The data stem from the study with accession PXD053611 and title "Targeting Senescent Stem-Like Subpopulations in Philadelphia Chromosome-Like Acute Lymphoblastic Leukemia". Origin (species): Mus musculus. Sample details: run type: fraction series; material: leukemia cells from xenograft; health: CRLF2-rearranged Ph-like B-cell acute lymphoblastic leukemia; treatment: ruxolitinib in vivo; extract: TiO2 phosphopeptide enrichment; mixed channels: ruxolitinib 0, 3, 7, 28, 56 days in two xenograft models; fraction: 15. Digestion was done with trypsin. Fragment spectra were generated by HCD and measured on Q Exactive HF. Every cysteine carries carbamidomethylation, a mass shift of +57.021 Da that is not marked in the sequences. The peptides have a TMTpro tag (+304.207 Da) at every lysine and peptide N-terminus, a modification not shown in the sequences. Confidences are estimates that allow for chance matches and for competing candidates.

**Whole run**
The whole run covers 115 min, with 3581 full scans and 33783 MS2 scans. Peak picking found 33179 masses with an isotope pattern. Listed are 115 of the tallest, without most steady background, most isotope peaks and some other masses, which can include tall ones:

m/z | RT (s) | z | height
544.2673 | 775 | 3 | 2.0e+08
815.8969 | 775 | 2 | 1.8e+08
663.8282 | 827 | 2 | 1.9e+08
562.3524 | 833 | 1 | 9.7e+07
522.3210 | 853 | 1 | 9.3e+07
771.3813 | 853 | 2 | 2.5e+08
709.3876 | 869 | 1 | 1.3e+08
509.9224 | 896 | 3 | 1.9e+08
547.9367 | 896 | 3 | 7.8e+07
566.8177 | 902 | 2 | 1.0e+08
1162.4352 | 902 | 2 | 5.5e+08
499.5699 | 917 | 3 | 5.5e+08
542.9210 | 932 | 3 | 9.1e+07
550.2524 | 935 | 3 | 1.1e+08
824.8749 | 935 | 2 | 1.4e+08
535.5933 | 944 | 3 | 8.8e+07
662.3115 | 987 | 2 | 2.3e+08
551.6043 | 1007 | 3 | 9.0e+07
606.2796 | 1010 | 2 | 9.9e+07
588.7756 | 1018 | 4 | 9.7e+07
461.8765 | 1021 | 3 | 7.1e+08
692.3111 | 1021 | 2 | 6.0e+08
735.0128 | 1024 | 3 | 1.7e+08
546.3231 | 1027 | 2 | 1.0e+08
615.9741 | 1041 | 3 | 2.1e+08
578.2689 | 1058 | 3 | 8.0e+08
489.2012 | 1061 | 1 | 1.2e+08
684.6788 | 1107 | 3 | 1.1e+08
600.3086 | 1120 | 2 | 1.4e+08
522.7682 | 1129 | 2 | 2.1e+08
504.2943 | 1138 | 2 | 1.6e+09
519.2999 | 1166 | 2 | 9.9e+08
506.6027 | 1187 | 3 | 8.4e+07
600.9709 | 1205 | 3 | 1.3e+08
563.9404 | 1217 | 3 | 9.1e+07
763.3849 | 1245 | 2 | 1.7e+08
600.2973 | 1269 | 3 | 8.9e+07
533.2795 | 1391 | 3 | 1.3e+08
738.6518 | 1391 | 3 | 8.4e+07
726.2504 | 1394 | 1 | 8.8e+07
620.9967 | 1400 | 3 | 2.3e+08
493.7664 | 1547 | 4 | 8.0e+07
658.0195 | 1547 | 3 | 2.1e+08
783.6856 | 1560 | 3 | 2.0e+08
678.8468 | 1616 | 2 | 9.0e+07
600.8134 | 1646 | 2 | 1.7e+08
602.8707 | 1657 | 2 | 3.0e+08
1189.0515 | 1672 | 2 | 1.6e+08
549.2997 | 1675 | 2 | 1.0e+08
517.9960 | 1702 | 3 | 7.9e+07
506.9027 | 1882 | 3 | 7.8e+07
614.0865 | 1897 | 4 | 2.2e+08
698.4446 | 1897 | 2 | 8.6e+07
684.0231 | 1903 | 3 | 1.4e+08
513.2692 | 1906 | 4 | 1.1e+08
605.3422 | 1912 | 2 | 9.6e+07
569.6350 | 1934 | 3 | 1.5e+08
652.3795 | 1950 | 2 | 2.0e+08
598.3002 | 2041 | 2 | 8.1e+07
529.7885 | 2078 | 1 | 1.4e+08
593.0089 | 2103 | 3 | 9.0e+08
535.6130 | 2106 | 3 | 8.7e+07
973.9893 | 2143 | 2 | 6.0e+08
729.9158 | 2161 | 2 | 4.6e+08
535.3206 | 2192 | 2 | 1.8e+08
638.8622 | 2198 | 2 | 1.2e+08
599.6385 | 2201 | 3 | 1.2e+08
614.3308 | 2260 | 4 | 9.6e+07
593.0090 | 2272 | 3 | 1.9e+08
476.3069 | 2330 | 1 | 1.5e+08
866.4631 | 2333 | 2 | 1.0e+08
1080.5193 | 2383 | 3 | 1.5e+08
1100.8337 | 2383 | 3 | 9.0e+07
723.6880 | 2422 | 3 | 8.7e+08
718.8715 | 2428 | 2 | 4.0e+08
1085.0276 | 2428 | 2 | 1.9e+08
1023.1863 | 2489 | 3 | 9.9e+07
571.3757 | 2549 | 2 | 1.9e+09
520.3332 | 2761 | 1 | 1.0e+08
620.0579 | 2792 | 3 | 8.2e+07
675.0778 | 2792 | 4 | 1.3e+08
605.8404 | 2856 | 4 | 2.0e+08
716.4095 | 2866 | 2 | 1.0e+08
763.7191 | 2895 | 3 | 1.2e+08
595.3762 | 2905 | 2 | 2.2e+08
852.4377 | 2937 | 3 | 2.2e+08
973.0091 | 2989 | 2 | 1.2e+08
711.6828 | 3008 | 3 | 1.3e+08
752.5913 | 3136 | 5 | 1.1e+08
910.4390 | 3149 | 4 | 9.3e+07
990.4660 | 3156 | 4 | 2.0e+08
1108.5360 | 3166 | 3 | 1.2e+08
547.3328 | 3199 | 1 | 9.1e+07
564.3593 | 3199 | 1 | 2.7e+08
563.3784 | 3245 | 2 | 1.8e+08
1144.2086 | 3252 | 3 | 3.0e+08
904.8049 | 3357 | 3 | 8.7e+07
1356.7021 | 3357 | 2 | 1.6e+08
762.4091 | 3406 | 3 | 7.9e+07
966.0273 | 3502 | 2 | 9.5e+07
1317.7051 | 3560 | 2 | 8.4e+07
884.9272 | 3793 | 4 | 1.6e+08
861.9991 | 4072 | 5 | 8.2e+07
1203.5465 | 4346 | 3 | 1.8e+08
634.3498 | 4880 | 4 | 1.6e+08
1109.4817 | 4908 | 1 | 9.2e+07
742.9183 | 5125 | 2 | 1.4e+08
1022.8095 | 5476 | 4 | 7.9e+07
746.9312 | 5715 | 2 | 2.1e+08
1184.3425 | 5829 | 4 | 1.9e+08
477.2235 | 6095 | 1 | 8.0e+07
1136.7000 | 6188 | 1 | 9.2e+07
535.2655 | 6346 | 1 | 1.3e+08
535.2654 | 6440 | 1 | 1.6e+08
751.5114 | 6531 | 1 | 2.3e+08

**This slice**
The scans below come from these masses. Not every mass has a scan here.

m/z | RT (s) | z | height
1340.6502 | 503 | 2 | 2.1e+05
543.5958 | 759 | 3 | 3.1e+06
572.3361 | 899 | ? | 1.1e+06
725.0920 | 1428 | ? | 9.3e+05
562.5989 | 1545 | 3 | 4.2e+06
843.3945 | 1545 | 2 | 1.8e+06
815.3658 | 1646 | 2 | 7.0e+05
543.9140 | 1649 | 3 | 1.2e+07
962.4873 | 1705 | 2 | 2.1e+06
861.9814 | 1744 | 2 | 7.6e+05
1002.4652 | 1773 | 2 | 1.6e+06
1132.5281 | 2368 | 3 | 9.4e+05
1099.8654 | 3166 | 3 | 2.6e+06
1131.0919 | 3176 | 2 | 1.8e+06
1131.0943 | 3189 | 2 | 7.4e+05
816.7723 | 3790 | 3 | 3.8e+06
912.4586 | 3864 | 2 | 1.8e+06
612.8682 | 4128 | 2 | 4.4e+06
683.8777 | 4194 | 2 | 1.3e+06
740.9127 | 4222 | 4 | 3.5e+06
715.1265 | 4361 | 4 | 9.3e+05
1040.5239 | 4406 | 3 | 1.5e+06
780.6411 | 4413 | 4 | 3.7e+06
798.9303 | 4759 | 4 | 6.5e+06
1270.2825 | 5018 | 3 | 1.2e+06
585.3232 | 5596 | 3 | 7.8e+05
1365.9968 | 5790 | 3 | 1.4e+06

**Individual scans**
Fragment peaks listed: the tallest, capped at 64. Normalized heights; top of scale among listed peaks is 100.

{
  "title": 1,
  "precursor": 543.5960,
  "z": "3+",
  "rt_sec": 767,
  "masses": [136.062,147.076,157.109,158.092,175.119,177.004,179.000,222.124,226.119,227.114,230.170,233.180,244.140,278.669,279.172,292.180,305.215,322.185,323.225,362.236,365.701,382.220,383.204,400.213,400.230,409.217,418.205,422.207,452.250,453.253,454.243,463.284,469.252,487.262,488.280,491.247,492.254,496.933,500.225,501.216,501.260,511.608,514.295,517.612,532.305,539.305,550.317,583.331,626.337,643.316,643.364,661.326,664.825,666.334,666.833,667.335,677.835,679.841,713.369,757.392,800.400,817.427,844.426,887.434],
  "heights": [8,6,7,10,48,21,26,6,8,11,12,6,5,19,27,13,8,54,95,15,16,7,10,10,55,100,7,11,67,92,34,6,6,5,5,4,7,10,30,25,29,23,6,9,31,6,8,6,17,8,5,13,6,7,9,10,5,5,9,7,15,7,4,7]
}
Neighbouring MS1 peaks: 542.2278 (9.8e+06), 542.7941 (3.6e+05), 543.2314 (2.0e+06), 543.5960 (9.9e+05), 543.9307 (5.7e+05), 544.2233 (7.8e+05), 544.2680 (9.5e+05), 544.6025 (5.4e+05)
Annotation:
ion	m/z
y7-H3PO4²⁺	409.217
y3-H3PO4	400.230
y5-H3PO4²⁺	322.185
y1	175.119
b3-H2O	532.305
y6-H3PO4²⁺	365.701
b5	800.400
y1-NH3	158.092
b4	713.369
b3	550.317
b6	887.434
y1-H2O	157.109
y7-H3PO4	817.427
y4-H3PO4	487.262
y5-H3PO4	643.364
y2-H3PO4	244.140
Call: SGTYSSRSRS(ph)R as its M+1 isotope [35%] or SGTYSSRS(ph)RSR as its M+1 isotope [5%]

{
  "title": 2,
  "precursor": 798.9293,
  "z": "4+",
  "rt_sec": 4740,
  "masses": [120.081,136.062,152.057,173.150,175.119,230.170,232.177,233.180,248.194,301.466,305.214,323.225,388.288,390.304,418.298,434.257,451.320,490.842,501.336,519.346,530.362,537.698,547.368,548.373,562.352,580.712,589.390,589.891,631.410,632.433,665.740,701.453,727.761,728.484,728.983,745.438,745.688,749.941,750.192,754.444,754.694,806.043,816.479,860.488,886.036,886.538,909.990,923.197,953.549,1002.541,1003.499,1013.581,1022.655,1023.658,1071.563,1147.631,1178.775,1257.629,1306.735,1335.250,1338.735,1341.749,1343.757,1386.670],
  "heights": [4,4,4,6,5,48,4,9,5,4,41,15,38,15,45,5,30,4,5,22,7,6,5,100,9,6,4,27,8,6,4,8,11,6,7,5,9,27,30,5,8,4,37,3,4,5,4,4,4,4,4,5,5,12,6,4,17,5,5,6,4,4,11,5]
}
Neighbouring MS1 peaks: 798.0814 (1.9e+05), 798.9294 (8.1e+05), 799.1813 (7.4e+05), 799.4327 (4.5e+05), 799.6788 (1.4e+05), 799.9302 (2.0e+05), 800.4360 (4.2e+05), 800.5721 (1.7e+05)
Annotation:
ion	m/z
y2	548.373
b1	418.298
intact tag	305.214
b5-H3PO4	816.479
y1	451.320
y5²⁺	589.891
b2	519.346
y5	1178.775
a1	390.304
int(EK)	562.352
int(KPT)	631.410
b4-H3PO4	701.453
y2-H2O	530.362
y7³⁺	580.712
b3	632.433
y6³⁺	537.698
b2-H2O	501.336
y3²⁺	490.842
b7-H3PO4	1002.541
y6²⁺	806.043
Call: LTLS(ph)DGES(ph)GEEKPTKPK [99%]

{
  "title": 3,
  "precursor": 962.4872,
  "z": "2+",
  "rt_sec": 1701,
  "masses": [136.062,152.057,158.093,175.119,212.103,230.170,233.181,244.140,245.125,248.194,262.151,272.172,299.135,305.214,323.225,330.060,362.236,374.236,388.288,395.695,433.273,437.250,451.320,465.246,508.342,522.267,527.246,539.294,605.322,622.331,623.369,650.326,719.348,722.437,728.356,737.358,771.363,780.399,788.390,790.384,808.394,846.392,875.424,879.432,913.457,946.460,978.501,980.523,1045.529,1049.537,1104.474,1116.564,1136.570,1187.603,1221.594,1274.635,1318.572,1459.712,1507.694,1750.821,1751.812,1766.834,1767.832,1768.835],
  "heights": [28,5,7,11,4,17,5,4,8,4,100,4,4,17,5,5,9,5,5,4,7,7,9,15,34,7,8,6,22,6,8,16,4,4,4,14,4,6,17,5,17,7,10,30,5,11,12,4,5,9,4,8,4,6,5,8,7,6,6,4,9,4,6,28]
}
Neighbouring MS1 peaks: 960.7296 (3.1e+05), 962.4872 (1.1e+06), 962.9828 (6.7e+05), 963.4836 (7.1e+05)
Annotation:
ion	m/z
y2	262.151
b6	879.432
intact tag	305.214
y8	788.390
b5	808.394
b3	650.326
b1	465.246
b4	737.358
b7	978.501
y1	175.119
y10	946.460
y9	875.424
b8	1049.537
y14	1274.635
y12	1116.564
y2-NH3	245.125
int(PGGSID)	527.246
y1-NH3	158.093
a1	437.250
b2	522.267
y13	1187.603
a3	622.331
a5	780.399
y16	1459.712
b5-H2O	790.384
y11	1045.529
y8-NH3	771.363
int(SPGG)	299.135
b4-H2O	719.348
b9	1136.570
y2-H2O	244.140
int(PGG)	212.103
Call: CGQSAAVASPGGSIDSR [90%]

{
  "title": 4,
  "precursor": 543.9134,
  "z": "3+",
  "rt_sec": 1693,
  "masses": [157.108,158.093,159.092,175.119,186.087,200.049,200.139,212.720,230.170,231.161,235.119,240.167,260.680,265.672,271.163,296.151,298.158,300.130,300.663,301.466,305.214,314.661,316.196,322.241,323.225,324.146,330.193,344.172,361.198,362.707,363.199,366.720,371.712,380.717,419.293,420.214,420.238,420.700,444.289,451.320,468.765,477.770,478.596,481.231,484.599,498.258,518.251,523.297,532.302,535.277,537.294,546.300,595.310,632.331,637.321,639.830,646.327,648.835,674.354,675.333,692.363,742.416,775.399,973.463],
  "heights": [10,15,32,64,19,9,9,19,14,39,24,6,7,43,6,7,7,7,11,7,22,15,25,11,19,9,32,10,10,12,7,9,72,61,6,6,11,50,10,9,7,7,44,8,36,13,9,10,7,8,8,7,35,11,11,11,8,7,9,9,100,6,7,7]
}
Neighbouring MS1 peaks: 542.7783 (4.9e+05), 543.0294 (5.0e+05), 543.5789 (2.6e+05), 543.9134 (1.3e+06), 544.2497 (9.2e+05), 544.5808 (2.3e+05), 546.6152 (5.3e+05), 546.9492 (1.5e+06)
Annotation:
ion	m/z
y5	692.363
y1	175.119
b4-H3PO4²⁺	420.700
b2-H3PO4²⁺	265.672
b1²⁺	231.161
y4	595.310
Imm-W	159.092
b3-H3PO4²⁺	330.193
int(PH)	235.119
intact tag	305.214
y1-NH3	158.093
b2²⁺	314.661
y3	498.258
y2-NH3	344.172
y2	361.198
y1-H2O	157.108
y5-NH3	675.333
int(PPHW)	518.251
int(HW)	324.146
y3-NH3	481.231
int(HW-CO)	296.151
y6-H3PO4	775.399
y4²⁺	298.158
Call: RS(ph)ET(ph)PPHWR [99%]

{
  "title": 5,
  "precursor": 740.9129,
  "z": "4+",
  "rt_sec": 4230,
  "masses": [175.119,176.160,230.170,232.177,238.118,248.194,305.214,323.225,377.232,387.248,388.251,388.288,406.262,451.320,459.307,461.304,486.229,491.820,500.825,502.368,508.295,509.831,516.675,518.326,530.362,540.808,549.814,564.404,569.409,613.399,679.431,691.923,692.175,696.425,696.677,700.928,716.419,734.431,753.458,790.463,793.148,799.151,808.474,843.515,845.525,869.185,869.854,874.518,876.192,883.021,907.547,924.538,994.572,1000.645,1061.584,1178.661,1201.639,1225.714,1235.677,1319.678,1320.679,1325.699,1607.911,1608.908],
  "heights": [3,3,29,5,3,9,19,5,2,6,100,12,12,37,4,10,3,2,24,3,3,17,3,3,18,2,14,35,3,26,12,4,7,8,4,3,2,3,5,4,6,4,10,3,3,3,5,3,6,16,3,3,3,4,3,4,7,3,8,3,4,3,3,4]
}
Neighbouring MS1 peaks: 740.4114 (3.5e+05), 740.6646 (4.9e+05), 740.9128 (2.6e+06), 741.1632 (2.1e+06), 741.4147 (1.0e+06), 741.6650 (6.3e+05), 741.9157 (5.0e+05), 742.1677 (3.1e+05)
Annotation:
ion	m/z
y1	451.320
y2	564.404
intact tag	305.214
y11²⁺	883.021
b4-H3PO4²⁺	549.814
y3	679.431
y4	808.474
y9	1235.677
b3-H3PO4²⁺	459.307
y4-H2O	790.463
y8	1178.661
y6	994.572
b3²⁺	508.295
y12-H3PO4²⁺	924.538
y5	907.547
b1	486.229
parent-H3PO4⁴⁺	716.419
Call: T(ph)PKT(ph)PKGPSSVEDIK [99%]

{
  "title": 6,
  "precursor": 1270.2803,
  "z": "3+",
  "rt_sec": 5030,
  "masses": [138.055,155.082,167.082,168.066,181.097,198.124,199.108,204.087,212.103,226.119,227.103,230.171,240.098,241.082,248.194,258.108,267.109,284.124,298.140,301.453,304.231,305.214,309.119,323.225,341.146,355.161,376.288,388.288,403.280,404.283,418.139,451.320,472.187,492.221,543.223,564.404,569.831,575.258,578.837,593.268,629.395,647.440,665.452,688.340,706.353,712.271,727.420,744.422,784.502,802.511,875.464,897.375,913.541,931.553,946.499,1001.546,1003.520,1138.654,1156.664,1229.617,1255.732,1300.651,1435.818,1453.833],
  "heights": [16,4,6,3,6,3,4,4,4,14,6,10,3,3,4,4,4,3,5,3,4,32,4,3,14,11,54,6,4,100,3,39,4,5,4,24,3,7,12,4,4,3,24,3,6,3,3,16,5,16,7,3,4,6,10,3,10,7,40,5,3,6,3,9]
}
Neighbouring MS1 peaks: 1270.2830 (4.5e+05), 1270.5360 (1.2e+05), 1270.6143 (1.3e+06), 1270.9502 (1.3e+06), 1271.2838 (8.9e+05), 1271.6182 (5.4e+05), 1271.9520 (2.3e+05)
Annotation:
ion	m/z
b1	404.283
a1	376.288
y7	1156.664
y1	451.320
intact tag	305.214
y2	564.404
y3	665.452
b4	744.422
y4	802.511
int(PQD)	341.146
int(PQ)	226.119
y7²⁺	578.837
int(QEP)	355.161
b6	946.499
b7	1003.520
y10	1453.833
y7-H2O	1138.654
b5	875.464
int(PE)	227.103
y5	931.553
int(PQEHTL)	706.353
b10	1300.651
int(PT-H2O)	181.097
int(PEA)	298.140
int(PQEH)	492.221
b9	1229.617
y4-H2O	784.502
b3	629.395
int(PN)	212.103
int(EH)	267.109
int(QE)	258.108
int(PQEHT)	593.268
y5-H2O	913.541
int(PT)	199.108
int(GP)	155.082
int(PQDM)	472.187
int(PQDMA)	543.223
int(QE-H2O)	240.098
int(PQ-CO)	198.124
y10²⁺	727.420
int(GPE)	284.124
int(CQE)	418.139
y10-H2O	1435.818
y3-H2O	647.440
y7-H2O²⁺	569.831
y8	1255.732
Call: VPQDMAGPEALS(ph)PNM(ox)CQEPTVPQEHTLK [99%]

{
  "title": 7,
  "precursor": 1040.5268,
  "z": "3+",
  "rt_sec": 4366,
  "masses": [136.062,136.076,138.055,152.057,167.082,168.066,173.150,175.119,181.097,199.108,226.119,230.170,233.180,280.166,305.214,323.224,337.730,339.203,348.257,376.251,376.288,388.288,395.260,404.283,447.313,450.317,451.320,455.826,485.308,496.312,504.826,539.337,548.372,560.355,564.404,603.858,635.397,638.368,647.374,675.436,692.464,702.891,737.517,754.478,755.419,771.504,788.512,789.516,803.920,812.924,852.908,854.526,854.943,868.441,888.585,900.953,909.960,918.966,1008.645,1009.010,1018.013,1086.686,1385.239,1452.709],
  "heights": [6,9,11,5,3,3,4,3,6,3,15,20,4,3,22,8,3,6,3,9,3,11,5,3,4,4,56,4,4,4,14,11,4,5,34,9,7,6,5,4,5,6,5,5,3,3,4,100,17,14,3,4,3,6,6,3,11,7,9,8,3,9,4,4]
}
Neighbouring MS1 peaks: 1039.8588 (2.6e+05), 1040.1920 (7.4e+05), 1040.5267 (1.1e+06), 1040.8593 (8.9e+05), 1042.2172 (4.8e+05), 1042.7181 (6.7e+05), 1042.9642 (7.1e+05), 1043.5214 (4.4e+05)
Annotation:
ion	m/z
y4	789.516
y1	451.320
y2	564.404
intact tag	305.214
int(PQ)	226.119
b3²⁺	504.826
b9-H3PO4²⁺	812.924
b4-H3PO4²⁺	539.337
y7	1086.686
b5-H3PO4²⁺	603.858
b3	1008.645
y5	888.585
int(PT-H2O)	181.097
int(PQL)	339.203
b6-H3PO4²⁺	647.374
y3	692.464
y4²⁺	395.260
b1	737.517
y3-NH3	675.436
b3-NH3²⁺	496.312
b2²⁺	447.313
y4-H2O	771.504
int(PT)	199.108
b9-H2O²⁺	852.908
Call: KRDS(ph)ESESDET(ph)PTVPQLK as its M+1 isotope [85%] or KRDS(ph)ESES(ph)DETPTVPQLK as its M+1 isotope [5%]

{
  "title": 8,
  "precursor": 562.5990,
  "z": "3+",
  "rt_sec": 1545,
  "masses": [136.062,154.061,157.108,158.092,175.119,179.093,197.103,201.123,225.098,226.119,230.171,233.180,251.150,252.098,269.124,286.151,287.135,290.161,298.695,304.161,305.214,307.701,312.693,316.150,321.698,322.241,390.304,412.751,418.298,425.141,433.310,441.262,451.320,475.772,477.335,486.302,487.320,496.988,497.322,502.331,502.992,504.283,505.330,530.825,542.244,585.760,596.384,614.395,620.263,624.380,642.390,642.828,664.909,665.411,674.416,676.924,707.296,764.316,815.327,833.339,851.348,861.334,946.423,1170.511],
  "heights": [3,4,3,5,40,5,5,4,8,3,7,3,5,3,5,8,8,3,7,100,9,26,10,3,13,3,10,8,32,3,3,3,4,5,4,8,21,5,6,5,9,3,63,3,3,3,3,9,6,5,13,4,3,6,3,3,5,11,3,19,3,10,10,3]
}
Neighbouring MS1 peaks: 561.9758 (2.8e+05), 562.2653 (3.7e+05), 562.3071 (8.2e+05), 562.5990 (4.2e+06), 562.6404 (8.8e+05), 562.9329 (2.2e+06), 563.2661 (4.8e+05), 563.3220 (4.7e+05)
Annotation:
ion	m/z
y2	304.161
b2	505.330
y1	175.119
b1	418.298
b2-H2O	487.320
y9-H3PO4	833.339
b3²⁺	321.698
b3	642.390
y8	764.316
b3-H2O²⁺	312.693
y10-H3PO4	946.423
a1	390.304
a3	614.395
intact tag	305.214
y2-NH3	287.135
b5-H3PO4²⁺	412.751
int(SH)	225.098
y2-H2O	286.151
y6	620.263
b3-H2O	624.380
y1-NH3	158.092
int(HL)	251.150
y7	707.296
int(SH-CO)	197.103
a2	477.335
b11-H3PO4²⁺	642.828
y1-H2O	157.108
y12-H3PO4²⁺	585.760
b6-H3PO4²⁺	441.262
int(LS(ph)GS)	425.141
y12-H3PO4	1170.511
y11-H3PO4²⁺	542.244
Call: ISHLS(ph)GSGSGDER [99%]

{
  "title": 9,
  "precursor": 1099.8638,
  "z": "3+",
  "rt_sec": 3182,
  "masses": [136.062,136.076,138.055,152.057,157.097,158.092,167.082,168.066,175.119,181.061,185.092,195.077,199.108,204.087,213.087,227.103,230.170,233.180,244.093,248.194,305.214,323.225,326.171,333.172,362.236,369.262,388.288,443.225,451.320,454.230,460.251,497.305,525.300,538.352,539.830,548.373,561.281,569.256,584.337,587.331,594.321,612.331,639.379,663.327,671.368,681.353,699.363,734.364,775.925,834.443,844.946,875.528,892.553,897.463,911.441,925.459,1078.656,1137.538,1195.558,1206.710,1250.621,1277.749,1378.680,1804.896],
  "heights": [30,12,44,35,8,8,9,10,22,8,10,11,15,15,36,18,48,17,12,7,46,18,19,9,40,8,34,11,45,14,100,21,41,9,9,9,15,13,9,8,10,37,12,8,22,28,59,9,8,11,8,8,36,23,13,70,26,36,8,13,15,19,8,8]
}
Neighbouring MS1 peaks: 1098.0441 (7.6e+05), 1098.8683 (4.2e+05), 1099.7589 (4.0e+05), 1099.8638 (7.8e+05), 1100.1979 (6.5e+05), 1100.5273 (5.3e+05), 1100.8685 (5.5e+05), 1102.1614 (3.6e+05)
Annotation:
ion	m/z
y4	460.251
b6	925.459
b4	699.363
intact tag	305.214
b2	525.300
b1	362.236
b3	612.331
y5	892.553
b8	1137.538
int(PD)	213.087
b4-H2O	681.353
y7	1078.656
a6	897.463
a4	671.368
y1	175.119
a2	497.305
y9	1277.749
int(PDI)	326.171
int(PE)	227.103
int(PE-CO)	199.108
b9	1250.621
int(PDIQ)	454.230
int(PDIQD)	569.256
y8	1206.710
Imm-Y	136.076
y9²⁺	639.379
int(QD)	244.093
y4-NH3	443.225
int(SP)	185.092
b3-H2O	594.321
a3	584.337
y7²⁺	539.830
int(SP-H2O)	167.082
y1-NH3	158.092
b10	1378.680
y5-NH3	875.528
y12²⁺	775.925
int(SP-CO)	157.097
Call: GYSSPEPDIQDS(ph)SGSEAQSVKPSTR [50%] or GYSSPEPDIQDSS(ph)GSEAQSVKPSTR [40%] or GYSSPEPDIQDSSGS(ph)EAQSVKPSTR [10%]

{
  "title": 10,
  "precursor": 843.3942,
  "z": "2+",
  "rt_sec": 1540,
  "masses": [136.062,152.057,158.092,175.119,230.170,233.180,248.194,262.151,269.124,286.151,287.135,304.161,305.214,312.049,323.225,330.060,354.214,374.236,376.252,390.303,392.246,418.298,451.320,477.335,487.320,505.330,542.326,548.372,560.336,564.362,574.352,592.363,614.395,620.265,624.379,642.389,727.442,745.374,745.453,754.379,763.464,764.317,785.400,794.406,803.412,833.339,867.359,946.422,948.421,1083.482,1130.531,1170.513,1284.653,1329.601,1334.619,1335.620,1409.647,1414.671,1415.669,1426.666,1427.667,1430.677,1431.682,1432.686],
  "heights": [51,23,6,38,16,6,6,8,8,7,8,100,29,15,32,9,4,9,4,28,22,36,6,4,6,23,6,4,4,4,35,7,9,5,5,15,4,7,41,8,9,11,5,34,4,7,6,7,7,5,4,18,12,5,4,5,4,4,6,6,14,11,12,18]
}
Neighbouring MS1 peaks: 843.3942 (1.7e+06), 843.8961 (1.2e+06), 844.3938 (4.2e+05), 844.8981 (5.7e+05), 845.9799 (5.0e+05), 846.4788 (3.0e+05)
The same neutral mass as scan 8, in a different charge state and at about the same time. Shared peaks include scan 8's b1, b2, b3, y1, y2, y6 and y8.
Annotation:
ion	m/z
y2	304.161
y1	175.119
b1	418.298
parent-H3PO4²⁺	794.406
intact tag	305.214
a1	390.303
b2	505.330
y12-H3PO4	1170.513
b3	642.389
b11-H3PO4	1284.653
y8	764.317
a3	614.395
y2-NH3	287.135
y10-H3PO4	946.422
y9-H3PO4	833.339
y2-H2O	286.151
y1-NH3	158.092
b2-H2O	487.320
y6	620.265
b3-H2O	624.379
y11-H3PO4	1083.482
a2	477.335
Call: ISHLS(ph)GSGSGDER [95%]

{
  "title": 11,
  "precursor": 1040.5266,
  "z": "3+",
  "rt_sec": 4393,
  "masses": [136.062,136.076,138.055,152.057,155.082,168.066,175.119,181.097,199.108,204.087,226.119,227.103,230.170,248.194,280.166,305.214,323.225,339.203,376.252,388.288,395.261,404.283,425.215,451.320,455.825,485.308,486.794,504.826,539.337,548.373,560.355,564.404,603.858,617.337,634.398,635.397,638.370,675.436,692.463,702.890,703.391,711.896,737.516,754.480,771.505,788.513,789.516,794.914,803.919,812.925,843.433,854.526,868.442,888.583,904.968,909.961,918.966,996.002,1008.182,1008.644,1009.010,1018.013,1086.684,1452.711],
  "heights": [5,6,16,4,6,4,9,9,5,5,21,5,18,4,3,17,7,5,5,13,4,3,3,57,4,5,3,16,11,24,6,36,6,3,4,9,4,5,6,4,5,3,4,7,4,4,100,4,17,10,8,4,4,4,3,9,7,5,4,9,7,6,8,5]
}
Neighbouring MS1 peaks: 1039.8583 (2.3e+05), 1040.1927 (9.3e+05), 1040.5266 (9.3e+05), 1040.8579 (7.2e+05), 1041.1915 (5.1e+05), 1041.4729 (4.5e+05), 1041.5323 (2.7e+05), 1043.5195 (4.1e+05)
Annotation:
ion	m/z
y4	789.516
y1	451.320
y2	564.404
int(PQ)	226.119
intact tag	305.214
b3²⁺	504.826
b4-H3PO4²⁺	539.337
b9-H3PO4²⁺	812.925
int(PT-H2O)	181.097
b3	1008.644
y7	1086.684
y3	692.463
b5-H3PO4²⁺	603.858
int(PQL)	339.203
y3-NH3	675.436
int(PT)	199.108
b1	737.516
y5	888.583
y4-H2O	771.505
y4²⁺	395.261
b7-H3PO4²⁺	711.896
Call: KRDS(ph)ESESDET(ph)PTVPQLK as its M+1 isotope [85%]

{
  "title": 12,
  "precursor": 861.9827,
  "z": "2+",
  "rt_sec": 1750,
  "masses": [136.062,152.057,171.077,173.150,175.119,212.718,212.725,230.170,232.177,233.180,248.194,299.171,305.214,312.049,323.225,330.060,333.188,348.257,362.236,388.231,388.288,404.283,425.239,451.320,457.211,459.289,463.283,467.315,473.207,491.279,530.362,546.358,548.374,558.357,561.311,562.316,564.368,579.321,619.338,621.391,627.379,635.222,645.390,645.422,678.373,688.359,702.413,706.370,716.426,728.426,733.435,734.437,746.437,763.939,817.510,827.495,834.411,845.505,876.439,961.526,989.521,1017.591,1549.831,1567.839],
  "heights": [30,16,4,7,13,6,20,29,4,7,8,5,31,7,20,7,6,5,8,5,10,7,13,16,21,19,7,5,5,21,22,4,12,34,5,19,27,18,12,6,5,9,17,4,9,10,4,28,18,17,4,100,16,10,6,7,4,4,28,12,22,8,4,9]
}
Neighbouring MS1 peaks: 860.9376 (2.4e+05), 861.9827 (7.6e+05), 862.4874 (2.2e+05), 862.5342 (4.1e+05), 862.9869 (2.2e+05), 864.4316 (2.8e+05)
Annotation:
ion	m/z
y4	734.437
intact tag	305.214
b5	706.370
b7	876.439
y2	564.368
b8	989.521
b2	491.279
b3	562.316
y4-H2O	716.426
y1	451.320
b4	619.338
a8	961.526
b5-H2O	688.359
a5	678.373
b1	362.236
y7	1017.591
a2	463.283
y3	621.391
y2-H2O	546.358
Call: GEAGSP(ox)GIP(ox)GP(ox)K [75%]

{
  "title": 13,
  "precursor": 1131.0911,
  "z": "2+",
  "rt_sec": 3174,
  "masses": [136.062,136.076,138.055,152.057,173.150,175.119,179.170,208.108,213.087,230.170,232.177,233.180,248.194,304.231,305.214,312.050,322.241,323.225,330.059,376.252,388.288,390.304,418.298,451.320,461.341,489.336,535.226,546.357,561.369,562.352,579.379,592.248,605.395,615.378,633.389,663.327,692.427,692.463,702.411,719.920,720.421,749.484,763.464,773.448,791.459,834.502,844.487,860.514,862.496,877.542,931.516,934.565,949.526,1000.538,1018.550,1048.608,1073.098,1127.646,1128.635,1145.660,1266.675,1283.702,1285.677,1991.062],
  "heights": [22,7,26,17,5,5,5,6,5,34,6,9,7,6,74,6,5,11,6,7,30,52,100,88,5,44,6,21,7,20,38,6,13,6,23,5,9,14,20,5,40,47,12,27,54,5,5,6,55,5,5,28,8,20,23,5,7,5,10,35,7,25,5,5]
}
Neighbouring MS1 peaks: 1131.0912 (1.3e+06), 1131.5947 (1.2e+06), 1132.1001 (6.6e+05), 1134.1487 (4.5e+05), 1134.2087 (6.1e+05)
Annotation:
ion	m/z
b1	418.298
y1	451.320
intact tag	305.214
b7	862.496
b6	791.459
a1	390.304
y4	749.484
b2	489.336
b5	720.421
y2	579.379
y8	1145.660
y6	934.565
b6-H2O	773.448
b9-H3PO4	1018.550
b4	633.389
b3	546.357
b5-H2O	702.411
y2-NH3	562.352
y3	692.463
a4	605.395
a6	763.464
y8-NH3	1128.635
a5	692.427
b8	949.526
y2-H2O	561.369
b4-H2O	615.378
y5-NH3	860.514
a2	461.341
a7	834.502
b7-H2O	844.487
y7	1048.608
y5	877.542
b8-H2O	931.516
Call: LAGSSAASS(ph)PNGQGLQK [95%]

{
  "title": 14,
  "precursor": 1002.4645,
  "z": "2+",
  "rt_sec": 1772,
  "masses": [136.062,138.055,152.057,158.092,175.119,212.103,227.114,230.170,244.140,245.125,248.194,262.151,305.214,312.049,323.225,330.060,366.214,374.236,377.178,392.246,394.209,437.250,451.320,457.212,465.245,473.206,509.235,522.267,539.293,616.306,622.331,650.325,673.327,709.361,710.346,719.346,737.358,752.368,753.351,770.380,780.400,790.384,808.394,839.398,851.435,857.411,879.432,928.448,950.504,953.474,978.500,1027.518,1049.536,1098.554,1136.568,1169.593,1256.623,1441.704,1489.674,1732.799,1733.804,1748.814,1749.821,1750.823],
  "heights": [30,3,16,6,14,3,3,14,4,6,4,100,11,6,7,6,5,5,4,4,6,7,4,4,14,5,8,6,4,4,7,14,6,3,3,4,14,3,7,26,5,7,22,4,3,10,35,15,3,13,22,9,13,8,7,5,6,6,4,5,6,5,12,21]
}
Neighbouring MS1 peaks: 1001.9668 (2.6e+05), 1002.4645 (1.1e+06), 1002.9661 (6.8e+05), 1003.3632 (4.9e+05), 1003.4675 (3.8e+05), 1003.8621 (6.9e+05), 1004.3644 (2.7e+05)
Against scan 3, the neutral mass is about 79.95 Da heavier. The peaks in common include scan 3's b4, b5, b6, b7, b8, b9, y1 and y2.
Annotation:
ion	m/z
y2	262.151
b6	879.432
y8-H3PO4	770.380
b7	978.500
b5	808.394
y10-H3PO4	928.448
b4	737.358
b3	650.325
b1	465.245
y1	175.119
b8	1049.536
parent-H3PO4²⁺	953.474
intact tag	305.214
y9-H3PO4	857.411
y11-H3PO4	1027.518
y12-H3PO4	1098.554
b9	1136.568
b5-H2O	790.384
a3	622.331
a1	437.250
b2	522.267
y2-NH3	245.125
y16-H3PO4	1441.704
y1-NH3	158.092
y14-H3PO4	1256.623
y7-H3PO4	673.327
a5	780.400
y13-H3PO4	1169.593
y2-H2O	244.140
y6-H3PO4	616.306
y3	377.178
b4-H2O	719.346
a7	950.504
a6	851.435
int(PGG)	212.103
a4	709.361
Call: CGQSAAVASPGGS(ph)IDSR [99%]

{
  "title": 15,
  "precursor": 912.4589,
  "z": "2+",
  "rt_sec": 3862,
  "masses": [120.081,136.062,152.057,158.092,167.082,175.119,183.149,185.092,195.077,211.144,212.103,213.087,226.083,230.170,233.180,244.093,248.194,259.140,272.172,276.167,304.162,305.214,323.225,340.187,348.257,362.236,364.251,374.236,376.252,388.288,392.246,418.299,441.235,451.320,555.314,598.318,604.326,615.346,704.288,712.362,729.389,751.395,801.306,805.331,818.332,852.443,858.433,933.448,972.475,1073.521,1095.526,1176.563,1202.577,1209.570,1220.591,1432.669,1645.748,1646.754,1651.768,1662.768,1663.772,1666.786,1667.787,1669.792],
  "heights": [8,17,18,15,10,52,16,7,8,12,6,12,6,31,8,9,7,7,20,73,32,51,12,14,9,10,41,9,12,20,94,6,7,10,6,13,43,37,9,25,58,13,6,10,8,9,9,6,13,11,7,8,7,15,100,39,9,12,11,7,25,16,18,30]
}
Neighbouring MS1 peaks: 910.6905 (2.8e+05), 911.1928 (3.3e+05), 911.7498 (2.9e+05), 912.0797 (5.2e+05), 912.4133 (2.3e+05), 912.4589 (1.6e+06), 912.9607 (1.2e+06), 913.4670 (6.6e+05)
Annotation:
ion	m/z
y10	1220.591
b1	392.246
y2	276.167
y6	729.389
y1	175.119
intact tag	305.214
b3	604.326
a1	364.251
y12	1432.669
y5	615.346
y6-NH3	712.362
int(PL-CO)	183.149
b8	1209.570
y1-NH3	158.092
int(PLE)	340.187
y8	972.475
y5-NH3	598.318
b4	751.395
int(PD)	213.087
int(PL)	211.144
y9	1073.521
int(PDFTNE)	704.288
int(NE)	244.093
y7	858.433
b5	852.443
Imm-F	120.081
y10-H2O	1202.577
y2-NH3	259.140
b7	1095.526
int(PLET)	441.235
int(PD-CO)	185.092
int(NE-H2O)	226.083
int(NP)	212.103
Call: SPDFTNENPLETR [99%]

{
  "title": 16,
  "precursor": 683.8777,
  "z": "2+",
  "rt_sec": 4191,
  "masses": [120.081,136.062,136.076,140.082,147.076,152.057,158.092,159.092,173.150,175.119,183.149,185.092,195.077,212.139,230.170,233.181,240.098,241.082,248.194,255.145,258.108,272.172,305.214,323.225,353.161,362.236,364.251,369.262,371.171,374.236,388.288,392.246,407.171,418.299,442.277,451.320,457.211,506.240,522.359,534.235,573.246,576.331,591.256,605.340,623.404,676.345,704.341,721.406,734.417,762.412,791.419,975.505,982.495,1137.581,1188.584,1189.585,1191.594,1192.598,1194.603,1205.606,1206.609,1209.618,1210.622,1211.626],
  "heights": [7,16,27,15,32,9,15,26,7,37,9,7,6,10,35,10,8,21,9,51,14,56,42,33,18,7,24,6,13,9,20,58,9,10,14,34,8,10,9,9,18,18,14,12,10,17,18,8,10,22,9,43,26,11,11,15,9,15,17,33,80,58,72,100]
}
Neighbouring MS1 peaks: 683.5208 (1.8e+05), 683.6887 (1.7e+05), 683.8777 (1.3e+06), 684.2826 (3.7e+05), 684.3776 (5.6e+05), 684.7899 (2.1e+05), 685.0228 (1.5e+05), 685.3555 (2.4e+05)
Annotation:
ion	m/z
b1	392.246
y2	272.172
y2-NH3	255.145
y8	975.505
intact tag	305.214
y1	175.119
Imm-Y	136.076
b6	982.495
Imm-W	159.092
a1	364.251
b4	762.412
int(PSW-H2O)	353.161
b3	576.331
int(PSWYGI)	704.341
y1-NH3	158.092
y4	442.277
int(PSWYG)	591.256
int(PSW)	371.171
y5	605.340
a4	734.417
y6	791.419
int(WYG)	407.171
int(PSWY)	534.235
Call: SPSWYGIPR [99%]

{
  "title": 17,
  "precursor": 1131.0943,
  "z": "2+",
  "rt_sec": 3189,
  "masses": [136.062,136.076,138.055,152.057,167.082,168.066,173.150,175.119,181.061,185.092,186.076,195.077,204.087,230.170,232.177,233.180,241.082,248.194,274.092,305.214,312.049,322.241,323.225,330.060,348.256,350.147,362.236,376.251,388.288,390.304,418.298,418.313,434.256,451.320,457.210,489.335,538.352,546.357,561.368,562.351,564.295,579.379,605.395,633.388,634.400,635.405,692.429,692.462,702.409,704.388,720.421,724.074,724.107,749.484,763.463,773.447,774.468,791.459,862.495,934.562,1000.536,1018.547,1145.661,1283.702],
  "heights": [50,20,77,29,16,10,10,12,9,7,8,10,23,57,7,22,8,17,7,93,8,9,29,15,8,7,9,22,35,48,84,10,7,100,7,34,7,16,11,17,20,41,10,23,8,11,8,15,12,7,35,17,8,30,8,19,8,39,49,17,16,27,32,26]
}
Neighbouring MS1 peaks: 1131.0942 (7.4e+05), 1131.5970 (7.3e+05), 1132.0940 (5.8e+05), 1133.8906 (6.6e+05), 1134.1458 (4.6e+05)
Same precursor as scan 13 and at about the same time. Recurring here: that scan's b6, b7, y1, y2, y3, y4, y6 and y8.
Annotation:
ion	m/z
y1	451.320
intact tag	305.214
b1	418.298
b7	862.495
a1	390.304
y2	579.379
b6	791.459
b5	720.421
b2	489.335
y8	1145.661
y4	749.484
b9-H3PO4	1018.547
b4	633.388
b6-H2O	773.447
y6	934.562
y2-NH3	562.351
b3	546.357
y3	692.462
b5-H2O	702.409
y2-H2O	561.368
a4	605.395
a5	692.429
a6	763.463
Call: LAGSSAASS(ph)PNGQGLQK [80%] or LAGSSAAS(ph)SPNGQGLQK [20%]

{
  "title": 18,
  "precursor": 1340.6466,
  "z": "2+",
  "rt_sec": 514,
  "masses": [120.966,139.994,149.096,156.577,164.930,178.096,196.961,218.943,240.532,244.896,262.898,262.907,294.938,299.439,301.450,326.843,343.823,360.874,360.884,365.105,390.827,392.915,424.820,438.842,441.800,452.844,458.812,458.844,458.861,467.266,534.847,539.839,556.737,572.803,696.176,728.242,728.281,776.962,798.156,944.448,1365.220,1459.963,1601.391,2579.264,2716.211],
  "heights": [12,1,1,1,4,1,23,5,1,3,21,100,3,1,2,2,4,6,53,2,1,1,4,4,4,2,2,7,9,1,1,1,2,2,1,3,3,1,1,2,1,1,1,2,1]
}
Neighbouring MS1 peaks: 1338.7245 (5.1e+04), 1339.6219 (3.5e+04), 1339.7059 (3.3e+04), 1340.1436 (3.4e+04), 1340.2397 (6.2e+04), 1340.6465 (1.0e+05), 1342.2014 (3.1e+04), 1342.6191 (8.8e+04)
Annotation: no ion series assigned
Call: not identified

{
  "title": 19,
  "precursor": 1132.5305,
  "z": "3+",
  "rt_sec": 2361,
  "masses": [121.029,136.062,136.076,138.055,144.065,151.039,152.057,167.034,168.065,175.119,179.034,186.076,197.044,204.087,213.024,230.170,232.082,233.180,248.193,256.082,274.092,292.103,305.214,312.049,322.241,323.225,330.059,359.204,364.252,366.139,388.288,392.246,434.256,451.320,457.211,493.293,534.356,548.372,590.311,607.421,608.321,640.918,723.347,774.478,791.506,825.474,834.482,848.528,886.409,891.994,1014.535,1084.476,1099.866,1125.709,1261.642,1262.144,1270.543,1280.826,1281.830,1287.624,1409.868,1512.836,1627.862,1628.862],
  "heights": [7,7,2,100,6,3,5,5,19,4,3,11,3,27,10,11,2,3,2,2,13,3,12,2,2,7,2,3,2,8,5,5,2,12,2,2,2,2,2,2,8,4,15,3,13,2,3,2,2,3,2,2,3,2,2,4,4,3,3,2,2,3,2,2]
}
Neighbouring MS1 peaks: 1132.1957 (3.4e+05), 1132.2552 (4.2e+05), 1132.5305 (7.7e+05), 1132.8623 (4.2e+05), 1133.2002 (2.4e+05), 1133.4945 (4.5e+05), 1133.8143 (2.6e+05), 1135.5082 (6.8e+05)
Annotation:
ion	m/z
b4	723.347
y4	791.506
y1	451.320
intact tag	305.214
b3	608.321
b1	392.246
y6²⁺	640.918
b9-H3PO4	1270.543
y9²⁺	834.482
y4-NH3	774.478
y6 iso1	1281.830
y6	1280.826
y10²⁺	891.994
b2	493.293
y2	607.421
b5	886.409
y17-H3PO4²⁺	1287.624
y9-H2O²⁺	825.474
Imm-Y	136.076
y7	1409.868
a1	364.252
b3-H2O	590.311
b7-H3PO4	1084.476
Call: STDDYS(ph)EADEDDEEEGKPSRK as its M+1 isotope [99%]

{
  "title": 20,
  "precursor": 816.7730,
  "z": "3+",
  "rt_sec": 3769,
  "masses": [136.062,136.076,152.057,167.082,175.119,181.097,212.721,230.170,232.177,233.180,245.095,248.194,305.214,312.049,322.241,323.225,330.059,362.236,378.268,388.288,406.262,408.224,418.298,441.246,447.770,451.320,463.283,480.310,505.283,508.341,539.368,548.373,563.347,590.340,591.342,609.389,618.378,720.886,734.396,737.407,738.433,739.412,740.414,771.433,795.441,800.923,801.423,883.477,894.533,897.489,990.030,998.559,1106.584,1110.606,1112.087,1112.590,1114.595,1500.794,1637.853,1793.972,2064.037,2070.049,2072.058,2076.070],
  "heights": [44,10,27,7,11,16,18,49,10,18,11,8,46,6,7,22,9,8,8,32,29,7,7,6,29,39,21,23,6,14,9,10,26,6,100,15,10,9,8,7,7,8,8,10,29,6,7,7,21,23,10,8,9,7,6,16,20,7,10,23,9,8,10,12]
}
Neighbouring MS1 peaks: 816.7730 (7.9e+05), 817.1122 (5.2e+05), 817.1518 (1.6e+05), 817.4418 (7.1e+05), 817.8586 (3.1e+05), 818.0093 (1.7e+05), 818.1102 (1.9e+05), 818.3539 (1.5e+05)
Annotation:
ion	m/z
b3	591.342
intact tag	305.214
y1	451.320
y5²⁺	447.770
parent-CH4SO³⁺	795.441
b1	406.262
a3	563.347
y13-CH4SO	1793.972
y5	894.533
b2	463.283
y3	609.389
y2	508.341
b5-CH4SO	771.433
Imm-Y	136.076
b7-CH4SO	998.559
a1	378.268
y10	1500.794
y4	738.433
y7	1110.606
y6²⁺	505.283
Call: TGQPM(ox)INLYTDRETGK [99%]

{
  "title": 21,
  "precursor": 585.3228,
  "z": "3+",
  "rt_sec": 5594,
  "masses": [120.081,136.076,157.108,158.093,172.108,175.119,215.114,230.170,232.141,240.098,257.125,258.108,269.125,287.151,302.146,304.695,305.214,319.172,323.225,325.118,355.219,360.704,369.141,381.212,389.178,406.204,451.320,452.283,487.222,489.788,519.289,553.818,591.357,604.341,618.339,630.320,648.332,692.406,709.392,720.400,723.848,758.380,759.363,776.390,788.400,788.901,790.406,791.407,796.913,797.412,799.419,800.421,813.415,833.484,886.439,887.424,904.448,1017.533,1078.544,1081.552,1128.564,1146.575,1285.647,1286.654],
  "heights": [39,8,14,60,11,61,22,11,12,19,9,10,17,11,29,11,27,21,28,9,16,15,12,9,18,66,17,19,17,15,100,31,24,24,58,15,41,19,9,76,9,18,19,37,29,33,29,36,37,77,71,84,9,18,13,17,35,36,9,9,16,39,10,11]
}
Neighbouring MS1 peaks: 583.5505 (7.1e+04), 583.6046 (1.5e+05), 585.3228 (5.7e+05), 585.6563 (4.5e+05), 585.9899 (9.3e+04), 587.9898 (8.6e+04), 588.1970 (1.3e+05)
Annotation:
ion	m/z
y5	519.289
b3-NH3	720.400
y4	406.204
y1	175.119
y1-NH3	158.093
b7²⁺	618.339
y6	648.332
Imm-F	120.081
y10	1146.575
y7	776.390
y9	1017.533
y8	904.448
b6²⁺	553.818
y3-NH3	302.146
intact tag	305.214
b2-NH3	591.357
y2-NH3	215.114
y3	319.172
y7-NH3	759.363
b1	452.283
int(QE-H2O)	240.098
b4-NH3	833.484
y7-H2O	758.380
y4-NH3	389.178
y8-NH3	887.424
y10-H2O	1128.564
b5²⁺	489.788
b3-NH3²⁺	360.704
y6-H2O	630.320
y1-H2O	157.108
y8-H2O	886.439
y2	232.141
b2²⁺	304.695
y11-NH3 iso1	1286.654
int(QE)	258.108
y11-NH3	1285.647
int(QQ)	257.125
b9-H2O²⁺	709.392
Call: FREIQQELSSGR [99%]

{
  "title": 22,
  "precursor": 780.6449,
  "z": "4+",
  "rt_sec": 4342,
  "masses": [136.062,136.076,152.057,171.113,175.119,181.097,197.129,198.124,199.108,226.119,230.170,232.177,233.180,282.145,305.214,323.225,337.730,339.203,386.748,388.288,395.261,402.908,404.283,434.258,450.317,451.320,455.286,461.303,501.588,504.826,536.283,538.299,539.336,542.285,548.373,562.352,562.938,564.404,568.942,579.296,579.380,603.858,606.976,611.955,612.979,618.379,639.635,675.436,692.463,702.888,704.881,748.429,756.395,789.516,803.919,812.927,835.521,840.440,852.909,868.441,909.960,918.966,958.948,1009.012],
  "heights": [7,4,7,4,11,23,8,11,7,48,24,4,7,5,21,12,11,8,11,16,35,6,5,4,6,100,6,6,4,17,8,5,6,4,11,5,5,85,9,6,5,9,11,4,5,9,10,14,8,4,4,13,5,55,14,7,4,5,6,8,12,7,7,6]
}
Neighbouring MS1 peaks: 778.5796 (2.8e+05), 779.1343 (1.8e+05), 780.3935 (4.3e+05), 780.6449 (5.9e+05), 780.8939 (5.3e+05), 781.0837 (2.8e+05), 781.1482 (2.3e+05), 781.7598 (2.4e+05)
Annotation:
ion	m/z
y1	451.320
y2	564.404
y4	789.516
int(PQ)	226.119
y4²⁺	395.261
int(PT-H2O)	181.097
intact tag	305.214
b3²⁺	504.826
y3-NH3	675.436
int(PQ-CO)	198.124
y4-NH3²⁺	386.748
b5-H3PO4²⁺	603.858
y3	692.463
int(PQL)	339.203
int(VP)	197.129
b9-H3PO4²⁺	812.927
int(PT)	199.108
b4-H3PO4²⁺	539.336
b9-H2O²⁺	852.909
y10²⁺	756.395
int(PT-CO)	171.113
Call: KRDS(ph)ESESDET(ph)PTVPQLK as its M+1 isotope [40%] or KRDS(ph)ES(ph)ESDETPTVPQLK as its M+1 isotope [25%] or KRDS(ph)ESES(ph)DETPTVPQLK as its M+1 isotope [20%]

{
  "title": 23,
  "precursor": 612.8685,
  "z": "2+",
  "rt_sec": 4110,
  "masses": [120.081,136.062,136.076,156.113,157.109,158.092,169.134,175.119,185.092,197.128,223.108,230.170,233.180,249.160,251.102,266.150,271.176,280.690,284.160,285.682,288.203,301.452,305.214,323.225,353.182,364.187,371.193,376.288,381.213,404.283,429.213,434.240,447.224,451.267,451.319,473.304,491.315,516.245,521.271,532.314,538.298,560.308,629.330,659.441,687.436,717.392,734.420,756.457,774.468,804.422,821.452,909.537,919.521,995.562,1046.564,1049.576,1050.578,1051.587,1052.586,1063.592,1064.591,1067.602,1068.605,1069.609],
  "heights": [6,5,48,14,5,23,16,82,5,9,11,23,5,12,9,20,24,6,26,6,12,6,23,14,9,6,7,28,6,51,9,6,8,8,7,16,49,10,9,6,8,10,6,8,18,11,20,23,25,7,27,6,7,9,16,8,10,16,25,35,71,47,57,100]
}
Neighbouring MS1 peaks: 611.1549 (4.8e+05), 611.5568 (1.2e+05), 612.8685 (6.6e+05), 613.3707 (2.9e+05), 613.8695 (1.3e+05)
Annotation:
ion	m/z
y1	175.119
b1	404.283
b2	491.315
Imm-Y	136.076
a1	376.288
y7	821.452
int(SPV)	284.160
b5	774.468
y2-NH3	271.176
b5-H2O	756.457
intact tag	305.214
y1-NH3	158.092
y6	734.420
int(SPV-H2O)	266.150
b4	687.436
int(PV-CO)	169.134
b2-H2O	473.304
y2	288.203
y6-NH3	717.392
int(SY-CO)	223.108
int(PVSYL)	560.308
int(SY)	251.102
y4-NH3	521.271
int(PV)	197.128
a4	659.441
y3	451.267
int(PVSY)	447.224
y4	538.298
b6-H2O	919.521
y7-NH3	804.422
int(SPVS)	371.193
y3-NH3	434.240
int(SYL)	364.187
y1-H2O	157.109
int(SP)	185.092
Call: VSPVSYLR [99%]

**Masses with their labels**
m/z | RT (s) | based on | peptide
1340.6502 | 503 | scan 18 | unlabelled
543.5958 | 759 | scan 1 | SGTYSSRSRS(ph)R as its M+1 isotope (only a guess)
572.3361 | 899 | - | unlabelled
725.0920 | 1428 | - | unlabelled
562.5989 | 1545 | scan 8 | ISHLS(ph)GSGSGDER
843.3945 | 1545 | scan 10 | ISHLS(ph)GSGSGDER
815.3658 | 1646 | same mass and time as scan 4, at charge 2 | RS(ph)ET(ph)PPHWR
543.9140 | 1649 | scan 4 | RS(ph)ET(ph)PPHWR
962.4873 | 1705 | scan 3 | CGQSAAVASPGGSIDSR
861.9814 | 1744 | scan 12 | GEAGSP(ox)GIP(ox)GP(ox)K (uncertain)
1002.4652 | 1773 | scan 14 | CGQSAAVASPGGS(ph)IDSR
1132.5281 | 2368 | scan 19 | STDDYS(ph)EADEDDEEEGKPSRK as its M+1 isotope
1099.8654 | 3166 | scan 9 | GYSSPEPDIQDS(ph)SGSEAQSVKPSTR (site uncertain)
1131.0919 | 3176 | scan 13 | LAGSSAASS(ph)PNGQGLQK
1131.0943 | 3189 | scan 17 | LAGSSAASS(ph)PNGQGLQK (site uncertain)
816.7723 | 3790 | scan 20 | TGQPM(ox)INLYTDRETGK
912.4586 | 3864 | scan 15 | SPDFTNENPLETR
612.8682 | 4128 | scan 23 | VSPVSYLR
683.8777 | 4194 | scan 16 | SPSWYGIPR
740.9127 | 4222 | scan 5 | T(ph)PKT(ph)PKGPSSVEDIK
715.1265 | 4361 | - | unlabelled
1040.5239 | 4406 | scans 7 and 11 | KRDS(ph)ESESDET(ph)PTVPQLK as its M+1 isotope
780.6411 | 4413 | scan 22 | KRDS(ph)ESESDET(ph)PTVPQLK as its M+1 isotope (site uncertain)
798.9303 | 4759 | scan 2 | LTLS(ph)DGES(ph)GEEKPTKPK
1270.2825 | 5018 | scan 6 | VPQDMAGPEALS(ph)PNM(ox)CQEPTVPQEHTLK
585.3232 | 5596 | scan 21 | FREIQQELSSGR
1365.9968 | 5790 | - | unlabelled